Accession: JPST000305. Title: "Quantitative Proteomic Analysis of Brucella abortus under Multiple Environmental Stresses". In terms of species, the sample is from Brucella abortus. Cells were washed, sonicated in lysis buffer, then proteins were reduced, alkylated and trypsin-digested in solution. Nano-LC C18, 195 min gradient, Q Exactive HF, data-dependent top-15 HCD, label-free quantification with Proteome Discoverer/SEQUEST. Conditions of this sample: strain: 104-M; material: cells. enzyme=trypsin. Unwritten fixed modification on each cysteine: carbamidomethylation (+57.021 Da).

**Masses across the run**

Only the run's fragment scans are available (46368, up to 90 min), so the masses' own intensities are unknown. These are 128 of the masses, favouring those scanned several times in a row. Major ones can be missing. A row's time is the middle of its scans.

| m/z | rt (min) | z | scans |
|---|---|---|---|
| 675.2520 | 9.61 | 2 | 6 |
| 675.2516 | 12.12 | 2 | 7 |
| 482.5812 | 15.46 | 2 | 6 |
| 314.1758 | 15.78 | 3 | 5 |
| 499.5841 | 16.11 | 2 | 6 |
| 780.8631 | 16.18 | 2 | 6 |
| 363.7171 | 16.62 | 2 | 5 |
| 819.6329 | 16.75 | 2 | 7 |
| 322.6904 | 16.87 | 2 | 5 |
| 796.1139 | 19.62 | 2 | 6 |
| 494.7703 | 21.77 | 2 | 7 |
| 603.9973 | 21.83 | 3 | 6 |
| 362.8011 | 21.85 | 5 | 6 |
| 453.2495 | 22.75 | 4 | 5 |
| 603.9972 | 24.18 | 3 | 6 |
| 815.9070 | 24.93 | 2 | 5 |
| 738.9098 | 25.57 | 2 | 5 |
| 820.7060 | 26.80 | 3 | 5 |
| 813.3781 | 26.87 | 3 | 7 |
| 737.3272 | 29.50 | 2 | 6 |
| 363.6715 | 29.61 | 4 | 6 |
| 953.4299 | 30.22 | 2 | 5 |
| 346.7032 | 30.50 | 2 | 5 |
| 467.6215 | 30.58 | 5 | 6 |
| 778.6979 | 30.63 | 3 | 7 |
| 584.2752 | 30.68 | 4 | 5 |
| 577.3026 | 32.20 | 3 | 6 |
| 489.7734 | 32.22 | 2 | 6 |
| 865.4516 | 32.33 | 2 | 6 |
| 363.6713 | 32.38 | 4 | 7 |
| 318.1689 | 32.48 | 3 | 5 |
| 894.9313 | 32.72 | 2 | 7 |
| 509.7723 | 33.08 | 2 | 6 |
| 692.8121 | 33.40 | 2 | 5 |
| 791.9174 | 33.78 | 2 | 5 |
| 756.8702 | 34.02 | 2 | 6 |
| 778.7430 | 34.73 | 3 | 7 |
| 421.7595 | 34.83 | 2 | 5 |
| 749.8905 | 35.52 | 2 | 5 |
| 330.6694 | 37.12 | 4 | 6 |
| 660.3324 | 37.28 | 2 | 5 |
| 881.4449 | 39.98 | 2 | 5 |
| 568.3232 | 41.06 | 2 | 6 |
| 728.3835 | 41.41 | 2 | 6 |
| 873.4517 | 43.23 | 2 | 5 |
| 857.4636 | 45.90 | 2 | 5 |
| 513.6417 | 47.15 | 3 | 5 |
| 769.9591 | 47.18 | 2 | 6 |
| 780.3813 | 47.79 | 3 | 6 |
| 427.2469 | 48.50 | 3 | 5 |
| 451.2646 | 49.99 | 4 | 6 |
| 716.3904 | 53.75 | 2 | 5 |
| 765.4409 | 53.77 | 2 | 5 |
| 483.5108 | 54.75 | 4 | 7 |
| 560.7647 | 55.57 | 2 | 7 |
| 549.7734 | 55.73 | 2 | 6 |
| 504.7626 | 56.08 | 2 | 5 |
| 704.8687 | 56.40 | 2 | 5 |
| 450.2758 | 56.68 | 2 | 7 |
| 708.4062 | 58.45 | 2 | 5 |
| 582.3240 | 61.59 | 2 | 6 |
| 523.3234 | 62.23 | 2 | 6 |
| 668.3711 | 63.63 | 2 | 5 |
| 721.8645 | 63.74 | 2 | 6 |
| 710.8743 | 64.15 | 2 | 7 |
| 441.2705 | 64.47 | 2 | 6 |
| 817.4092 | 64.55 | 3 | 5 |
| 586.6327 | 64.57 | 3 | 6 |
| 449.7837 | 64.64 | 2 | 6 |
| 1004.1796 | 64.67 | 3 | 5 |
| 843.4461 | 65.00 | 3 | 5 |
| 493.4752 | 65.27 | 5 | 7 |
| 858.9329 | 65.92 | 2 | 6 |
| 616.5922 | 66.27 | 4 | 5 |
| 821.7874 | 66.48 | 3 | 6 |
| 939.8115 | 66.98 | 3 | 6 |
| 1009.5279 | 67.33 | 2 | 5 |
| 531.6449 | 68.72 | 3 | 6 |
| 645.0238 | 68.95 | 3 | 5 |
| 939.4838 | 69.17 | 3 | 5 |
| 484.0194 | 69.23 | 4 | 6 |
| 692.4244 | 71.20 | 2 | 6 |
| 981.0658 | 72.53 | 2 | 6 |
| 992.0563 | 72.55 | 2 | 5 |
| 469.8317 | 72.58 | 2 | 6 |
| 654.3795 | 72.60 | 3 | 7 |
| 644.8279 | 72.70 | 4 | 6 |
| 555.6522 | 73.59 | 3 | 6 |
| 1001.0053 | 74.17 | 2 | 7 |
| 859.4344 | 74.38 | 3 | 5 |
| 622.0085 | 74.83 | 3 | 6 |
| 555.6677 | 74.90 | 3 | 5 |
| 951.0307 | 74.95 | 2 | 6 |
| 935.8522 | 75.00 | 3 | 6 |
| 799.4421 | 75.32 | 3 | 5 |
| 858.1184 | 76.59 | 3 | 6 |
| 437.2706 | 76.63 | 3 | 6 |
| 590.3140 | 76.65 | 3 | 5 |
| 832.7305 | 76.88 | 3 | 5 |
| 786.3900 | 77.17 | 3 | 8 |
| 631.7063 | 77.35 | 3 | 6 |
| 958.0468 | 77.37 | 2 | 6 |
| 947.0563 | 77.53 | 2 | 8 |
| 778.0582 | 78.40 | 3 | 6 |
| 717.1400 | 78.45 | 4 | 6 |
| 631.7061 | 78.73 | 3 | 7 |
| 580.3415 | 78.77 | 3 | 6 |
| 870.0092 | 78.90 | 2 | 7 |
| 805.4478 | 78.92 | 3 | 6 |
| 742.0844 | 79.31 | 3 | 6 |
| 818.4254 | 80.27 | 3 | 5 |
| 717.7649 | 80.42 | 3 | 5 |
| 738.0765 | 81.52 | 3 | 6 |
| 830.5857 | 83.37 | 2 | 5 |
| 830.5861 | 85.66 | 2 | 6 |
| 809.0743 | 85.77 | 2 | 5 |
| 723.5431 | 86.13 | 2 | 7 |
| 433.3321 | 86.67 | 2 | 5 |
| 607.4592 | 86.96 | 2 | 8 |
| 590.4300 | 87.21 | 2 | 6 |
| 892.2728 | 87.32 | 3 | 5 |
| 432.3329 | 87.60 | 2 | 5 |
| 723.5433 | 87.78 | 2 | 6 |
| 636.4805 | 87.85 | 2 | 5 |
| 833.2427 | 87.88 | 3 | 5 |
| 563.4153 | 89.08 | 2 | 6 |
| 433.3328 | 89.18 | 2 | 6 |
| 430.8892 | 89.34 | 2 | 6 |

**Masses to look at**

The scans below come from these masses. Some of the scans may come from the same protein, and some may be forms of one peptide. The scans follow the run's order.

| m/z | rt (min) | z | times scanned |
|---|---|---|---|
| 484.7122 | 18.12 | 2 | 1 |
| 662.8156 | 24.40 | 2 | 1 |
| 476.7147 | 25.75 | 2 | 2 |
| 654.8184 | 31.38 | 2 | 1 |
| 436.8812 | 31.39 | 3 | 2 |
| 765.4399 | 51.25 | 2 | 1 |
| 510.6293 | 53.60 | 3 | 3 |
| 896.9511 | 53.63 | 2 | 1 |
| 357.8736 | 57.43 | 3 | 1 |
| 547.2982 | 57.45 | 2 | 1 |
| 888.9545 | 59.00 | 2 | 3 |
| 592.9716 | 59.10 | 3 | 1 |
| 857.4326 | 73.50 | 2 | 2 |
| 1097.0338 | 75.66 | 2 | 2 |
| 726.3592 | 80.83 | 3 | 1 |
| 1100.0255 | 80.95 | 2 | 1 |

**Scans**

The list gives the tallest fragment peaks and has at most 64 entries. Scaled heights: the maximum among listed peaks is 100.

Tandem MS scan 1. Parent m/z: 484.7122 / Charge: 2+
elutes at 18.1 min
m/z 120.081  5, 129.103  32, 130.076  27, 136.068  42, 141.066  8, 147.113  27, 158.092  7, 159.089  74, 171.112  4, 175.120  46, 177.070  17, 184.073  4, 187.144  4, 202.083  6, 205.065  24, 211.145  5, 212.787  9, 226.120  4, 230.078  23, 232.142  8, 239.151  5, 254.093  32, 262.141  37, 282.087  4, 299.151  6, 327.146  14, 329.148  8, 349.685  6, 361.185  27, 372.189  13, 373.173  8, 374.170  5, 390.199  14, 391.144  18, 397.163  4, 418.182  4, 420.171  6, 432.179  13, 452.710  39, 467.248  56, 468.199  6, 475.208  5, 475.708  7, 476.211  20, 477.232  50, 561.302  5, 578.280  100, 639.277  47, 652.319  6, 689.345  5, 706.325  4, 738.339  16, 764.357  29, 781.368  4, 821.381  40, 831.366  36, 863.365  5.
Peak assignments:
  147.113 y1
  262.141 y2
  390.199 y3
  477.232 y4
  578.280 y5
  764.357 y6
  821.381 y7
  205.065 b2
  391.144 b3
  129.103 y1-18
  372.189 y3-18
  373.173 y3-17
  374.170 y6-17^2
  141.066 b2-64
  327.146 b3-64
  177.070 a2
  452.710 precursor-64^2
  475.708 precursor-18^2
Sequences that fit: {"M(ox)GWTSQDK": "confident, 99%"}
Likely co-fragmented peptide: NDVYDEGR/2 at m/z 484.21, with y1 175.120, b2 230.078, y2 232.142, b3 329.148, y3 361.185, y4 476.211, y5 639.277, y6 738.339

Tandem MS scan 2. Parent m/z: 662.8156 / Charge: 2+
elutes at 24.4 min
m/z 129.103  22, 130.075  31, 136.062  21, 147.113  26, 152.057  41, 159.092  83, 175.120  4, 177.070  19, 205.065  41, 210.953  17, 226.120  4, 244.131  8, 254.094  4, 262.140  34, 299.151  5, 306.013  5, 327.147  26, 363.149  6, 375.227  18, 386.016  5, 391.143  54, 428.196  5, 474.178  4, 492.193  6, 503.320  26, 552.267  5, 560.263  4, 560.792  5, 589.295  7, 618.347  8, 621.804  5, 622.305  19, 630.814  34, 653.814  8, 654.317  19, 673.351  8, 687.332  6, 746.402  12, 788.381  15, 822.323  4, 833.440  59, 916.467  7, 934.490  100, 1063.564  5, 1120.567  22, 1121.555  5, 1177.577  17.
Compared with scan 1, this peptide measures about 356.21 Da heavier. Shared peaks include that scan's b2, b3, y1 and y2. Moved by the same mass: scan 1's y3 to 746.402 (y6 here), y4 to 833.440 (y7 here), y5 to 934.490 (y8 here), y6 to 1120.567 (y9 here), y7 to 1177.577 (y10 here).
Peak assignments:
  147.113 y1
  262.140 y2
  375.227 y3
  503.320 y4
  618.347 y5
  746.402 y6
  833.440 y7
  934.490 y8
  1120.567 y9
  560.792 y9^2
  1177.577 y10
  589.295 y10^2
  205.065 b2
  391.143 b3
  492.193 b4
  822.323 b7
  129.103 y1-18
  244.131 y2-18
  916.467 y8-18
  552.267 y9-17^2
  327.147 b3-64
  428.196 b4-64
  474.178 b4-18
  177.070 a2
  363.149 a3
  630.814 precursor-64^2
  653.814 precursor-18^2
  159.092 Imm-W
Sequences that fit: {"M(ox)GWTSQDKLDK": "confident, 99%"}

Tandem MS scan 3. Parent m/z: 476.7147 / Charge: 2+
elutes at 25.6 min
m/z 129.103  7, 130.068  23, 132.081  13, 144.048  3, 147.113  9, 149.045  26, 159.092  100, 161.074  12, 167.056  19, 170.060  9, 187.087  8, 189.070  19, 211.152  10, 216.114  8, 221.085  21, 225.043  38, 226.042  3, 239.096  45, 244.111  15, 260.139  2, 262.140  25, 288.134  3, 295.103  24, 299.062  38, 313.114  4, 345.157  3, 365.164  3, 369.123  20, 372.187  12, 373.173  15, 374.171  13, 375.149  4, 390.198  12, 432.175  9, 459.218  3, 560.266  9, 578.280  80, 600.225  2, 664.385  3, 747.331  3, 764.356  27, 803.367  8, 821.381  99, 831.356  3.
Compared with scan 1, the neutral mass is about 16.00 Da lighter. The peaks in common include scan 1's y1, y2, y3, y5, y6 and y7. Shifted by that mass: that scan's b2 to 189.070, b3 to 375.149.
Peak assignments:
  147.113 y1
  262.140 y2
  390.198 y3
  578.280 y5
  764.356 y6
  821.381 y7
  189.070 b2
  375.149 b3
  129.103 y1-18
  372.187 y3-18
  373.173 y3-17
  459.218 y4-18
  560.266 y5-18
  747.331 y6-17
  374.171 y6-17^2
  803.367 y7-18
  161.074 a2
  216.114 internal GW-28
  244.111 internal GW
  260.139 internal WT-28
  288.134 internal WT
  345.157 internal GWT
  432.175 internal TSQD
  159.092 Imm-W
Sequences that fit: {"MGWTSQDK": "confident, 99%"}

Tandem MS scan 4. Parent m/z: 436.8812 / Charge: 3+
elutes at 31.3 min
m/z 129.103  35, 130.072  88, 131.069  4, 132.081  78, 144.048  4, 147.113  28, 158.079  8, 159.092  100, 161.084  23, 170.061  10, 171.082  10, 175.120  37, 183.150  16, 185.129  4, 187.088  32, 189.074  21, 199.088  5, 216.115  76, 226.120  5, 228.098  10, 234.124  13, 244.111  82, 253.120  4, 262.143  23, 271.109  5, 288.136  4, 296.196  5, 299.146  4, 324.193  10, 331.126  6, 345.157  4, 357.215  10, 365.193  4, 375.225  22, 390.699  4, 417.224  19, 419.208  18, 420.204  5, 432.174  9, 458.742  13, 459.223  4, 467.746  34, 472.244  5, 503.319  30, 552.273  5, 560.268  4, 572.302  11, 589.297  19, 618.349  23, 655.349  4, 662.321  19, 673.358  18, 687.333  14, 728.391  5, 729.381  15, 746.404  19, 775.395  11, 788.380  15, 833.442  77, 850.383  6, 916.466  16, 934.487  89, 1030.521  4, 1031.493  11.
Relative to scan 2, the neutral mass is about 15.99 Da lighter. The peaks in common include scan 2's y2, y3, y4, y5, y6, y7, y8 and y10^2.
Peak assignments:
  147.113 y1
  262.143 y2
  375.225 y3
  503.319 y4
  618.349 y5
  746.404 y6
  833.442 y7
  417.224 y7^2
  934.487 y8
  467.746 y8^2
  589.297 y10^2
  129.103 y1-18
  357.215 y3-18
  728.391 y6-18
  729.381 y6-17
  365.193 y6-17^2
  916.466 y8-18
  458.742 y8-18^2
  552.273 y9-17^2
  216.115 internal GW-28
  244.111 internal GW
  288.136 internal WT
  331.126 internal SQD
  345.157 internal GWT
  432.174 internal TSQD
  459.223 internal SQDK
  472.244 internal DKLD
  159.092 Imm-W
Sequences that fit: {"MGWTSQDKLDK": "confident, 99%"}

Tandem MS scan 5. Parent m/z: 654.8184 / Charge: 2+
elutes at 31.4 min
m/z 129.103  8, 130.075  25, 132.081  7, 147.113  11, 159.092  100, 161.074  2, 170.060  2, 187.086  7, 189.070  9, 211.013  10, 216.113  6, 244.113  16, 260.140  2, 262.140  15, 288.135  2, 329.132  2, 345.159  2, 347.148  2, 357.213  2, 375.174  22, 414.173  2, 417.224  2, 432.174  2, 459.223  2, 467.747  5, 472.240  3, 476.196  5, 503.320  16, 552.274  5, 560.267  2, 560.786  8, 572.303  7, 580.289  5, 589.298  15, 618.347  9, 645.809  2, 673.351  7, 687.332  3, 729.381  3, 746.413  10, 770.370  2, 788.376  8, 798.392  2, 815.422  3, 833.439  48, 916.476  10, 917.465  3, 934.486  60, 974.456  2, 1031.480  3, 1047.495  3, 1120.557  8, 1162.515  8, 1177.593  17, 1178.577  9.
The same neutral mass as scan 4, in a different charge state and at about the same time. The peaks in common include that scan's y4, y5, y6, y7, y7^2, y8, y8^2 and y10^2.
Peak assignments:
  147.113 y1
  262.140 y2
  503.320 y4
  618.347 y5
  746.413 y6
  833.439 y7
  417.224 y7^2
  934.486 y8
  467.747 y8^2
  1120.557 y9
  560.786 y9^2
  1177.593 y10
  589.298 y10^2
  189.070 b2
  476.196 b4
  1047.495 b9
  1162.515 b10
  129.103 y1-18
  357.213 y3-18
  729.381 y6-17
  815.422 y7-18
  916.476 y8-18
  917.465 y8-17
  552.274 y9-17^2
  580.289 y10-18^2
  161.074 a2
  645.809 precursor-18^2
  260.140 internal WT-28
  288.135 internal WT
  345.159 internal GWT
  432.174 internal TSQD
  459.223 internal SQDK
  472.240 internal DKLD
  159.092 Imm-W
Sequences that fit: {"MGWTSQDKLDK": "confident, 99%"}

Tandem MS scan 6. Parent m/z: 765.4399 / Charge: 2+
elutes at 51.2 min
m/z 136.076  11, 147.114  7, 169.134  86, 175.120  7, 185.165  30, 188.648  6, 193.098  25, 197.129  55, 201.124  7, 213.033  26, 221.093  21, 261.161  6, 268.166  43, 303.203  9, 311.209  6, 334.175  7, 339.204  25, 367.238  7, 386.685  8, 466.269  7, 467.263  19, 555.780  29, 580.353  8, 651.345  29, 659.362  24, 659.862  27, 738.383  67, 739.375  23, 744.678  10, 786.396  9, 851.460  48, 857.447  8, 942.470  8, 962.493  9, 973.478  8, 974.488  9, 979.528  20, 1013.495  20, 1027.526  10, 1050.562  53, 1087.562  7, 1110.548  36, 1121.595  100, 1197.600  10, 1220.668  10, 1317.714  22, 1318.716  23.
Peak assignments:
  147.114 y1
  303.203 y3
  466.269 y4
  651.345 y6
  738.383 y7
  851.460 y8
  979.528 y9
  1050.562 y10
  1121.595 y11
  1220.668 y12
  1317.714 y13
  659.362 y13^2
  962.493 y9-17
  185.165 a2
  169.134 internal PV-28
  193.098 internal YG-28
  197.129 internal PV
  201.124 internal LS
  221.093 internal YG
  268.166 internal PVA
  339.204 internal PVAA
  467.263 internal PVAAQ
  136.076 Imm-Y
  659.862 y13^2 iso1
  1318.716 y13 iso1
Sequences that fit: {"VLPVAAQLSGQYGVK": "confident, 99%"}

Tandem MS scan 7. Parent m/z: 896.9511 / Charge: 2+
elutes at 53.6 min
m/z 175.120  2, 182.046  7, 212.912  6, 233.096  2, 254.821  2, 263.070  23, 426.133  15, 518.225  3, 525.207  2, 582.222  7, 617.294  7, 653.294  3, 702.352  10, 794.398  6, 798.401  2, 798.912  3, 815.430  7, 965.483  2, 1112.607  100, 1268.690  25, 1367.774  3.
Peak assignments:
  175.120 y1
  702.352 y7
  815.430 y8
  1112.607 y11
  1268.690 y13
  1367.774 y14
  263.070 b2
  426.133 b3
  525.207 b4
  582.222 b5
  798.401 y8-17
  518.225 b5-64
  617.294 b6-64
Sequences that fit: {"DM(ox)YVGVPTVIGANGVER": "confident, 99%"}

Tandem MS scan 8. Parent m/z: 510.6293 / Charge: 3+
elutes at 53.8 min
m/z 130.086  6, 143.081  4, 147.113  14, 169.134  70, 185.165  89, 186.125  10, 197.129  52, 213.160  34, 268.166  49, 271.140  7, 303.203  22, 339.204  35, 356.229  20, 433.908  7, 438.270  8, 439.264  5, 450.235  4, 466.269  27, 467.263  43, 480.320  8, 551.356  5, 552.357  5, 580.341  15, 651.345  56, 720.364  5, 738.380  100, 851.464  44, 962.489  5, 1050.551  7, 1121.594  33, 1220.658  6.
Same neutral mass as scan 6, in a different charge state, but 3 min later. The peaks in common include that scan's y3, y4, y6, y7, y8, y10, y11 and y12.
Peak assignments:
  147.113 y1
  303.203 y3
  466.269 y4
  651.345 y6
  738.380 y7
  851.464 y8
  1050.551 y10
  1121.594 y11
  1220.658 y12
  213.160 b2
  480.320 b5
  551.356 b6
  130.086 y1-17
  720.364 y7-18
  962.489 y9-17
  185.165 a2
  143.081 internal AA
  169.134 internal PV-28
  197.129 internal PV
  268.166 internal PVA
  271.140 internal AAQ
  339.204 internal PVAA
  467.263 internal PVAAQ
Sequences that fit: {"VLPVAAQLSGQYGVK": "confident, 99%"}

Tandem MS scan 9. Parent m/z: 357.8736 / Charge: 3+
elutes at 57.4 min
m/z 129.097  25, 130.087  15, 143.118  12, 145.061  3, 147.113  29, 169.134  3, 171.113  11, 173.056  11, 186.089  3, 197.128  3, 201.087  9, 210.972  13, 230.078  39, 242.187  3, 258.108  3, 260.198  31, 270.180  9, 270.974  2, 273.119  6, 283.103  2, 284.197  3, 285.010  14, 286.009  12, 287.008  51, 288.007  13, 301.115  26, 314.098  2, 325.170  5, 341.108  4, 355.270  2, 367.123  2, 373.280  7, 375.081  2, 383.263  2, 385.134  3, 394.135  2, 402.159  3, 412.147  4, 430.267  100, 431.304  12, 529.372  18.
Peak assignments:
  147.113 y1
  260.198 y2
  373.280 y3
  529.372 y5
  173.056 b2
  230.078 b3
  301.115 b4
  130.087 y1-17
  242.187 y2-18
  355.270 y3-18
  283.103 b4-18
  412.147 b5-18
  145.061 a2
  273.119 a4
  186.089 internal GGA
  258.108 internal GAE
  270.180 internal IVG
  284.197 internal GLL
  383.263 internal IVGL
Sequences that fit: {"DGGAEIVGLLK": "confident, 99%"}

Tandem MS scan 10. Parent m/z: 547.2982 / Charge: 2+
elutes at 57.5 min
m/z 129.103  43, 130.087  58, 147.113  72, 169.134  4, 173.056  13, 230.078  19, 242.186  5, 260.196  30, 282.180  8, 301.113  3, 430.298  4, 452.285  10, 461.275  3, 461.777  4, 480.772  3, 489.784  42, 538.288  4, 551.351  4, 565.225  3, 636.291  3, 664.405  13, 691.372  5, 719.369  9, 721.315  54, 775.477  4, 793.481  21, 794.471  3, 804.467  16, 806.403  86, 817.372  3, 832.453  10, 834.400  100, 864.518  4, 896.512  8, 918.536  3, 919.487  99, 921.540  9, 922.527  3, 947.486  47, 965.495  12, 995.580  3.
Against scan 9, the neutral mass is about 21.98 Da heavier. The peaks in common include that scan's b2, b3, b4, y1 and y2.
Peak assignments:
  147.113 y1
  260.196 y2
  793.481 y7
  864.518 y8
  921.540 y9
  461.275 y9^2
  489.784 y10^2
  173.056 b2
  230.078 b3
  301.113 b4
  565.225 b6
  721.315 b8
  834.400 b9
  947.486 b10
  129.103 y1-18
  130.087 y1-17
  242.186 y2-18
  775.477 y7-18
  806.403 a9
  919.487 a10
  538.288 precursor-18^2
Sequences that fit: {"DGGAEIVGLLK with a sodium ion in place of a proton (+21.982 Da); the site is not settled": "fairly confident, 90%"}

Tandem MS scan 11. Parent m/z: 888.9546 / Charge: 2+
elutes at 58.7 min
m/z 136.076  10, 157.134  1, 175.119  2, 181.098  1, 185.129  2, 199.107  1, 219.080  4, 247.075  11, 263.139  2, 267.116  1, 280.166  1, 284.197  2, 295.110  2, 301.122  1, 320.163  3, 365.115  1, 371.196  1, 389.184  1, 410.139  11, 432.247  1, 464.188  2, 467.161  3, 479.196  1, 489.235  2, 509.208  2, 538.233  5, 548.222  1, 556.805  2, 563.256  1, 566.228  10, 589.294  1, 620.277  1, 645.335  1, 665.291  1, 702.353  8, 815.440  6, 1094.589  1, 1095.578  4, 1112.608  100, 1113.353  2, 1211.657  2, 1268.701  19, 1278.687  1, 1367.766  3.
Compared with scan 7, this peptide measures about 15.99 Da lighter. The peaks in common include scan 7's y1, y7, y8, y11, y13 and y14. Shifted by that mass: scan 7's b2 to 247.075, b3 to 410.139, b4 to 509.208, b5 to 566.228.
Peak assignments:
  175.119 y1
  645.335 y6
  702.353 y7
  815.440 y8
  1112.608 y11
  556.805 y11^2
  1268.701 y13
  1367.766 y14
  247.075 b2
  410.139 b3
  509.208 b4
  566.228 b5
  665.291 b6
  1094.589 y11-18
  1095.578 y11-17
  548.222 b5-18
  219.080 a2
  538.233 a5
  181.098 internal PT-18
  199.107 internal PT
  263.139 internal YV
  267.116 internal MY-28
  295.110 internal MY
  320.163 internal YVG
  136.076 Imm-Y
Sequences that fit: {"DMYVGVPTVIGANGVER": "confident, 99%"}

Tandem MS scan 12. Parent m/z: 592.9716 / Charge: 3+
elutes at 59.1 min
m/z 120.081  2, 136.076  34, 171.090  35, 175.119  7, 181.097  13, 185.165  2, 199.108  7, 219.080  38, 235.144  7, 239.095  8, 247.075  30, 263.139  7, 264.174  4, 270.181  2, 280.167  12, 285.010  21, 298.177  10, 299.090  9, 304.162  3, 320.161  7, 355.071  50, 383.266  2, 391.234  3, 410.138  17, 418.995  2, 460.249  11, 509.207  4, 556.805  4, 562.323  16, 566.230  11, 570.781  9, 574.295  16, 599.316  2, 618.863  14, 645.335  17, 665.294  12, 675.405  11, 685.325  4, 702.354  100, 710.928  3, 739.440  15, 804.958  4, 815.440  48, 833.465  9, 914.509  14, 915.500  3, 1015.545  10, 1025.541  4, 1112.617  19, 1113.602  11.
Same neutral mass as scan 11, in a different charge state and at about the same time. Recurring here: scan 11's b5, b6, y1, y6, y7, y8, y11 and y11^2.
Peak assignments:
  175.119 y1
  304.162 y2
  460.249 y4
  574.295 y5
  645.335 y6
  702.354 y7
  815.440 y8
  914.509 y9
  1015.545 y10
  1112.617 y11
  556.805 y11^2
  247.075 b2
  410.138 b3
  509.207 b4
  566.230 b5
  665.294 b6
  685.325 y7-17
  219.080 a2
  181.097 internal PT-18
  199.108 internal PT
  235.144 internal YV-28
  263.139 internal YV
  270.181 internal VIG
  280.167 internal VPT-18
  298.177 internal VPT
  320.161 internal YVG
  136.076 Imm-Y
Sequences that fit: {"DMYVGVPTVIGANGVER": "confident, 99%"}

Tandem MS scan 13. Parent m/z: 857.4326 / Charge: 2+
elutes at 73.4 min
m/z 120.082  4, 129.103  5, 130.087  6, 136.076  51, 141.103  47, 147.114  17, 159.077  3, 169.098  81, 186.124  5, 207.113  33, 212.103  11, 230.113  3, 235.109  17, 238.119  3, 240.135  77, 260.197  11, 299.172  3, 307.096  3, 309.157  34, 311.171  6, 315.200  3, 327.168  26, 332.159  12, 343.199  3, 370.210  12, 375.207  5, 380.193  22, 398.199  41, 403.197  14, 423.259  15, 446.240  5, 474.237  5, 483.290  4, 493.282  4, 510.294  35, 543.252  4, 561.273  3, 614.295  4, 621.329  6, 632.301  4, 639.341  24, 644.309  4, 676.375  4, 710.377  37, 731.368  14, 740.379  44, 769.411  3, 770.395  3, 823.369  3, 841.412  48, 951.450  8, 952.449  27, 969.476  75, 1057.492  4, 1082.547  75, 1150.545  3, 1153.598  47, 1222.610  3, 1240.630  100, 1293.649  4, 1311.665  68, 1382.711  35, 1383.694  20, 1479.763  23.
Peak assignments:
  147.114 y1
  260.197 y2
  423.259 y3
  510.294 y4
  639.341 y5
  710.377 y6
  841.412 y7
  969.476 y8
  1082.547 y9
  1153.598 y10
  1240.630 y11
  1311.665 y12
  1382.711 y13
  1479.763 y14
  740.379 y14^2
  235.109 b2
  332.159 b3
  403.197 b4
  474.237 b5
  561.273 b6
  632.301 b7
  129.103 y1-18
  130.087 y1-17
  621.329 y5-18
  951.450 y8-18
  952.449 y8-17
  1222.610 y11-18
  1293.649 y12-18
  731.368 y14-18^2
  543.252 b6-18
  614.295 b7-18
  1057.492 b11-18
  207.113 a2
  375.207 a4
  446.240 a5
  141.103 internal AP-28
  159.077 internal AS
  169.098 internal AP
  212.103 internal AAS-18
  230.113 internal AAS
  240.135 internal APA
  311.171 internal APAA
  327.168 internal PAAS
  343.199 internal ASAI
  136.076 Imm-Y
Sequences that fit: {"YAPAASAIQMAESYLK": "confident, 99%"}

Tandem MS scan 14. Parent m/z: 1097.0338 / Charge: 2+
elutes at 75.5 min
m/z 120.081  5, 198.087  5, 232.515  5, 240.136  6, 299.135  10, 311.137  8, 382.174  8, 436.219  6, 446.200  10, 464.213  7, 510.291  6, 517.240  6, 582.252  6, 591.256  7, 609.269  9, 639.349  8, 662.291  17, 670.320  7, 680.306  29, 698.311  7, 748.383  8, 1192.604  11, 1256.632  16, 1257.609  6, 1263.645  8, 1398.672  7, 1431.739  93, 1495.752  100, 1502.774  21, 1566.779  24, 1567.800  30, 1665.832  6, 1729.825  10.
Peak assignments:
  510.291 y4
  1256.632 y11
  1398.672 y13
  1495.752 y14
  748.383 y14^2
  1566.779 y15
  1729.825 y16
  464.213 b5
  698.311 b7
  1431.739 y14-64
  1502.774 y15-64
  299.135 b4-18
  446.200 b5-18
  609.269 b6-18
  680.306 b7-18
  436.219 a5
  670.320 a7
  240.136 internal APA
  311.137 internal FY
  382.174 internal AFY
  120.081 Imm-F
Sequences that fit: {"TGSAFYAPAASAIQM(ox)AESYLK": "fairly confident, 90%"}

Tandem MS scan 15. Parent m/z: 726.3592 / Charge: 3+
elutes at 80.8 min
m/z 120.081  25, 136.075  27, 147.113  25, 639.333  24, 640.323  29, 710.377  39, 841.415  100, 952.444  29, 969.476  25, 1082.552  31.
Relative to scan 13, the neutral mass is about 463.21 Da heavier. The peaks in common include scan 13's y1, y5, y6, y7, y8 and y9.
Peak assignments:
  147.113 y1
  639.333 y5
  710.377 y6
  841.415 y7
  969.476 y8
  1082.552 y9
  952.444 y8-17
  120.081 Imm-F
  136.075 Imm-Y
Sequences that fit: {"TGSAFYAPAASAIQMAESYLK": "fairly confident, 90%"}

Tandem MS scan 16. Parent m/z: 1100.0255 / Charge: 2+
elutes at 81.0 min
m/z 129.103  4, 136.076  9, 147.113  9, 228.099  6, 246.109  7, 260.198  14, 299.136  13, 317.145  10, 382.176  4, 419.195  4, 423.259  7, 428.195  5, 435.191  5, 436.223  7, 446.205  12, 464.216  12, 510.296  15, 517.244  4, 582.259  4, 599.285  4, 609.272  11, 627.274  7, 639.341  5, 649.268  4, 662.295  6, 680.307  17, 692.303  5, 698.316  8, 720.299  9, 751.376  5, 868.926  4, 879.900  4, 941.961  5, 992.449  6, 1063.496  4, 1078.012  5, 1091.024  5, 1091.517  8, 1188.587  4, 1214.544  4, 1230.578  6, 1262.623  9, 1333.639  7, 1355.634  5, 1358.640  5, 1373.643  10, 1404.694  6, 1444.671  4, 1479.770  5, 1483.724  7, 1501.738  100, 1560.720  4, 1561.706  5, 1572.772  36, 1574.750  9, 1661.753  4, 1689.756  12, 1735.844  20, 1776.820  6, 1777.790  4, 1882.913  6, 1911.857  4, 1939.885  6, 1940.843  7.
Peak assignments: -
Sequences that fit: unidentified

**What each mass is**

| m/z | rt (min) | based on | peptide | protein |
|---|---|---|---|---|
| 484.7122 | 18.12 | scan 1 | M(ox)GWTSQDK | mdh |
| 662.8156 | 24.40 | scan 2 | M(ox)GWTSQDKLDK | mdh |
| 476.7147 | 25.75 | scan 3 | MGWTSQDK | mdh |
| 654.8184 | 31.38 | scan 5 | MGWTSQDKLDK | mdh |
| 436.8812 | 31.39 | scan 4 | MGWTSQDKLDK | mdh |
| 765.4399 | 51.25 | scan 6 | VLPVAAQLSGQYGVK | mdh |
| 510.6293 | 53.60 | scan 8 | VLPVAAQLSGQYGVK | mdh |
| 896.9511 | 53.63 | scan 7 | DM(ox)YVGVPTVIGANGVER | mdh |
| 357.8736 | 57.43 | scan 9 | DGGAEIVGLLK | mdh |
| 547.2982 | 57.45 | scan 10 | DGGAEIVGLLK with a sodium ion in place of a proton (+21.982 Da) (unlocalised) | mdh |
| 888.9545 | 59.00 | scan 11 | DMYVGVPTVIGANGVER | mdh |
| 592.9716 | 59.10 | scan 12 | DMYVGVPTVIGANGVER | mdh |
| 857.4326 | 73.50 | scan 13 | YAPAASAIQMAESYLK | mdh |
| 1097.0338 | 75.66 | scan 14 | TGSAFYAPAASAIQM(ox)AESYLK | mdh |
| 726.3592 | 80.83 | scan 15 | TGSAFYAPAASAIQMAESYLK | mdh |
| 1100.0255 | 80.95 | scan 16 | unassigned | - |

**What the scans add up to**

- Scans 1, 2, 3, 4, 5, 6, 7, 8, 9, 10, 11, 12, 13, 14 and 15: 7 peptides of Malate dehydrogenase (mdh, Q57AX1). These scans cover residues 200-210, 217-248 and 253-284 of its 320 residues.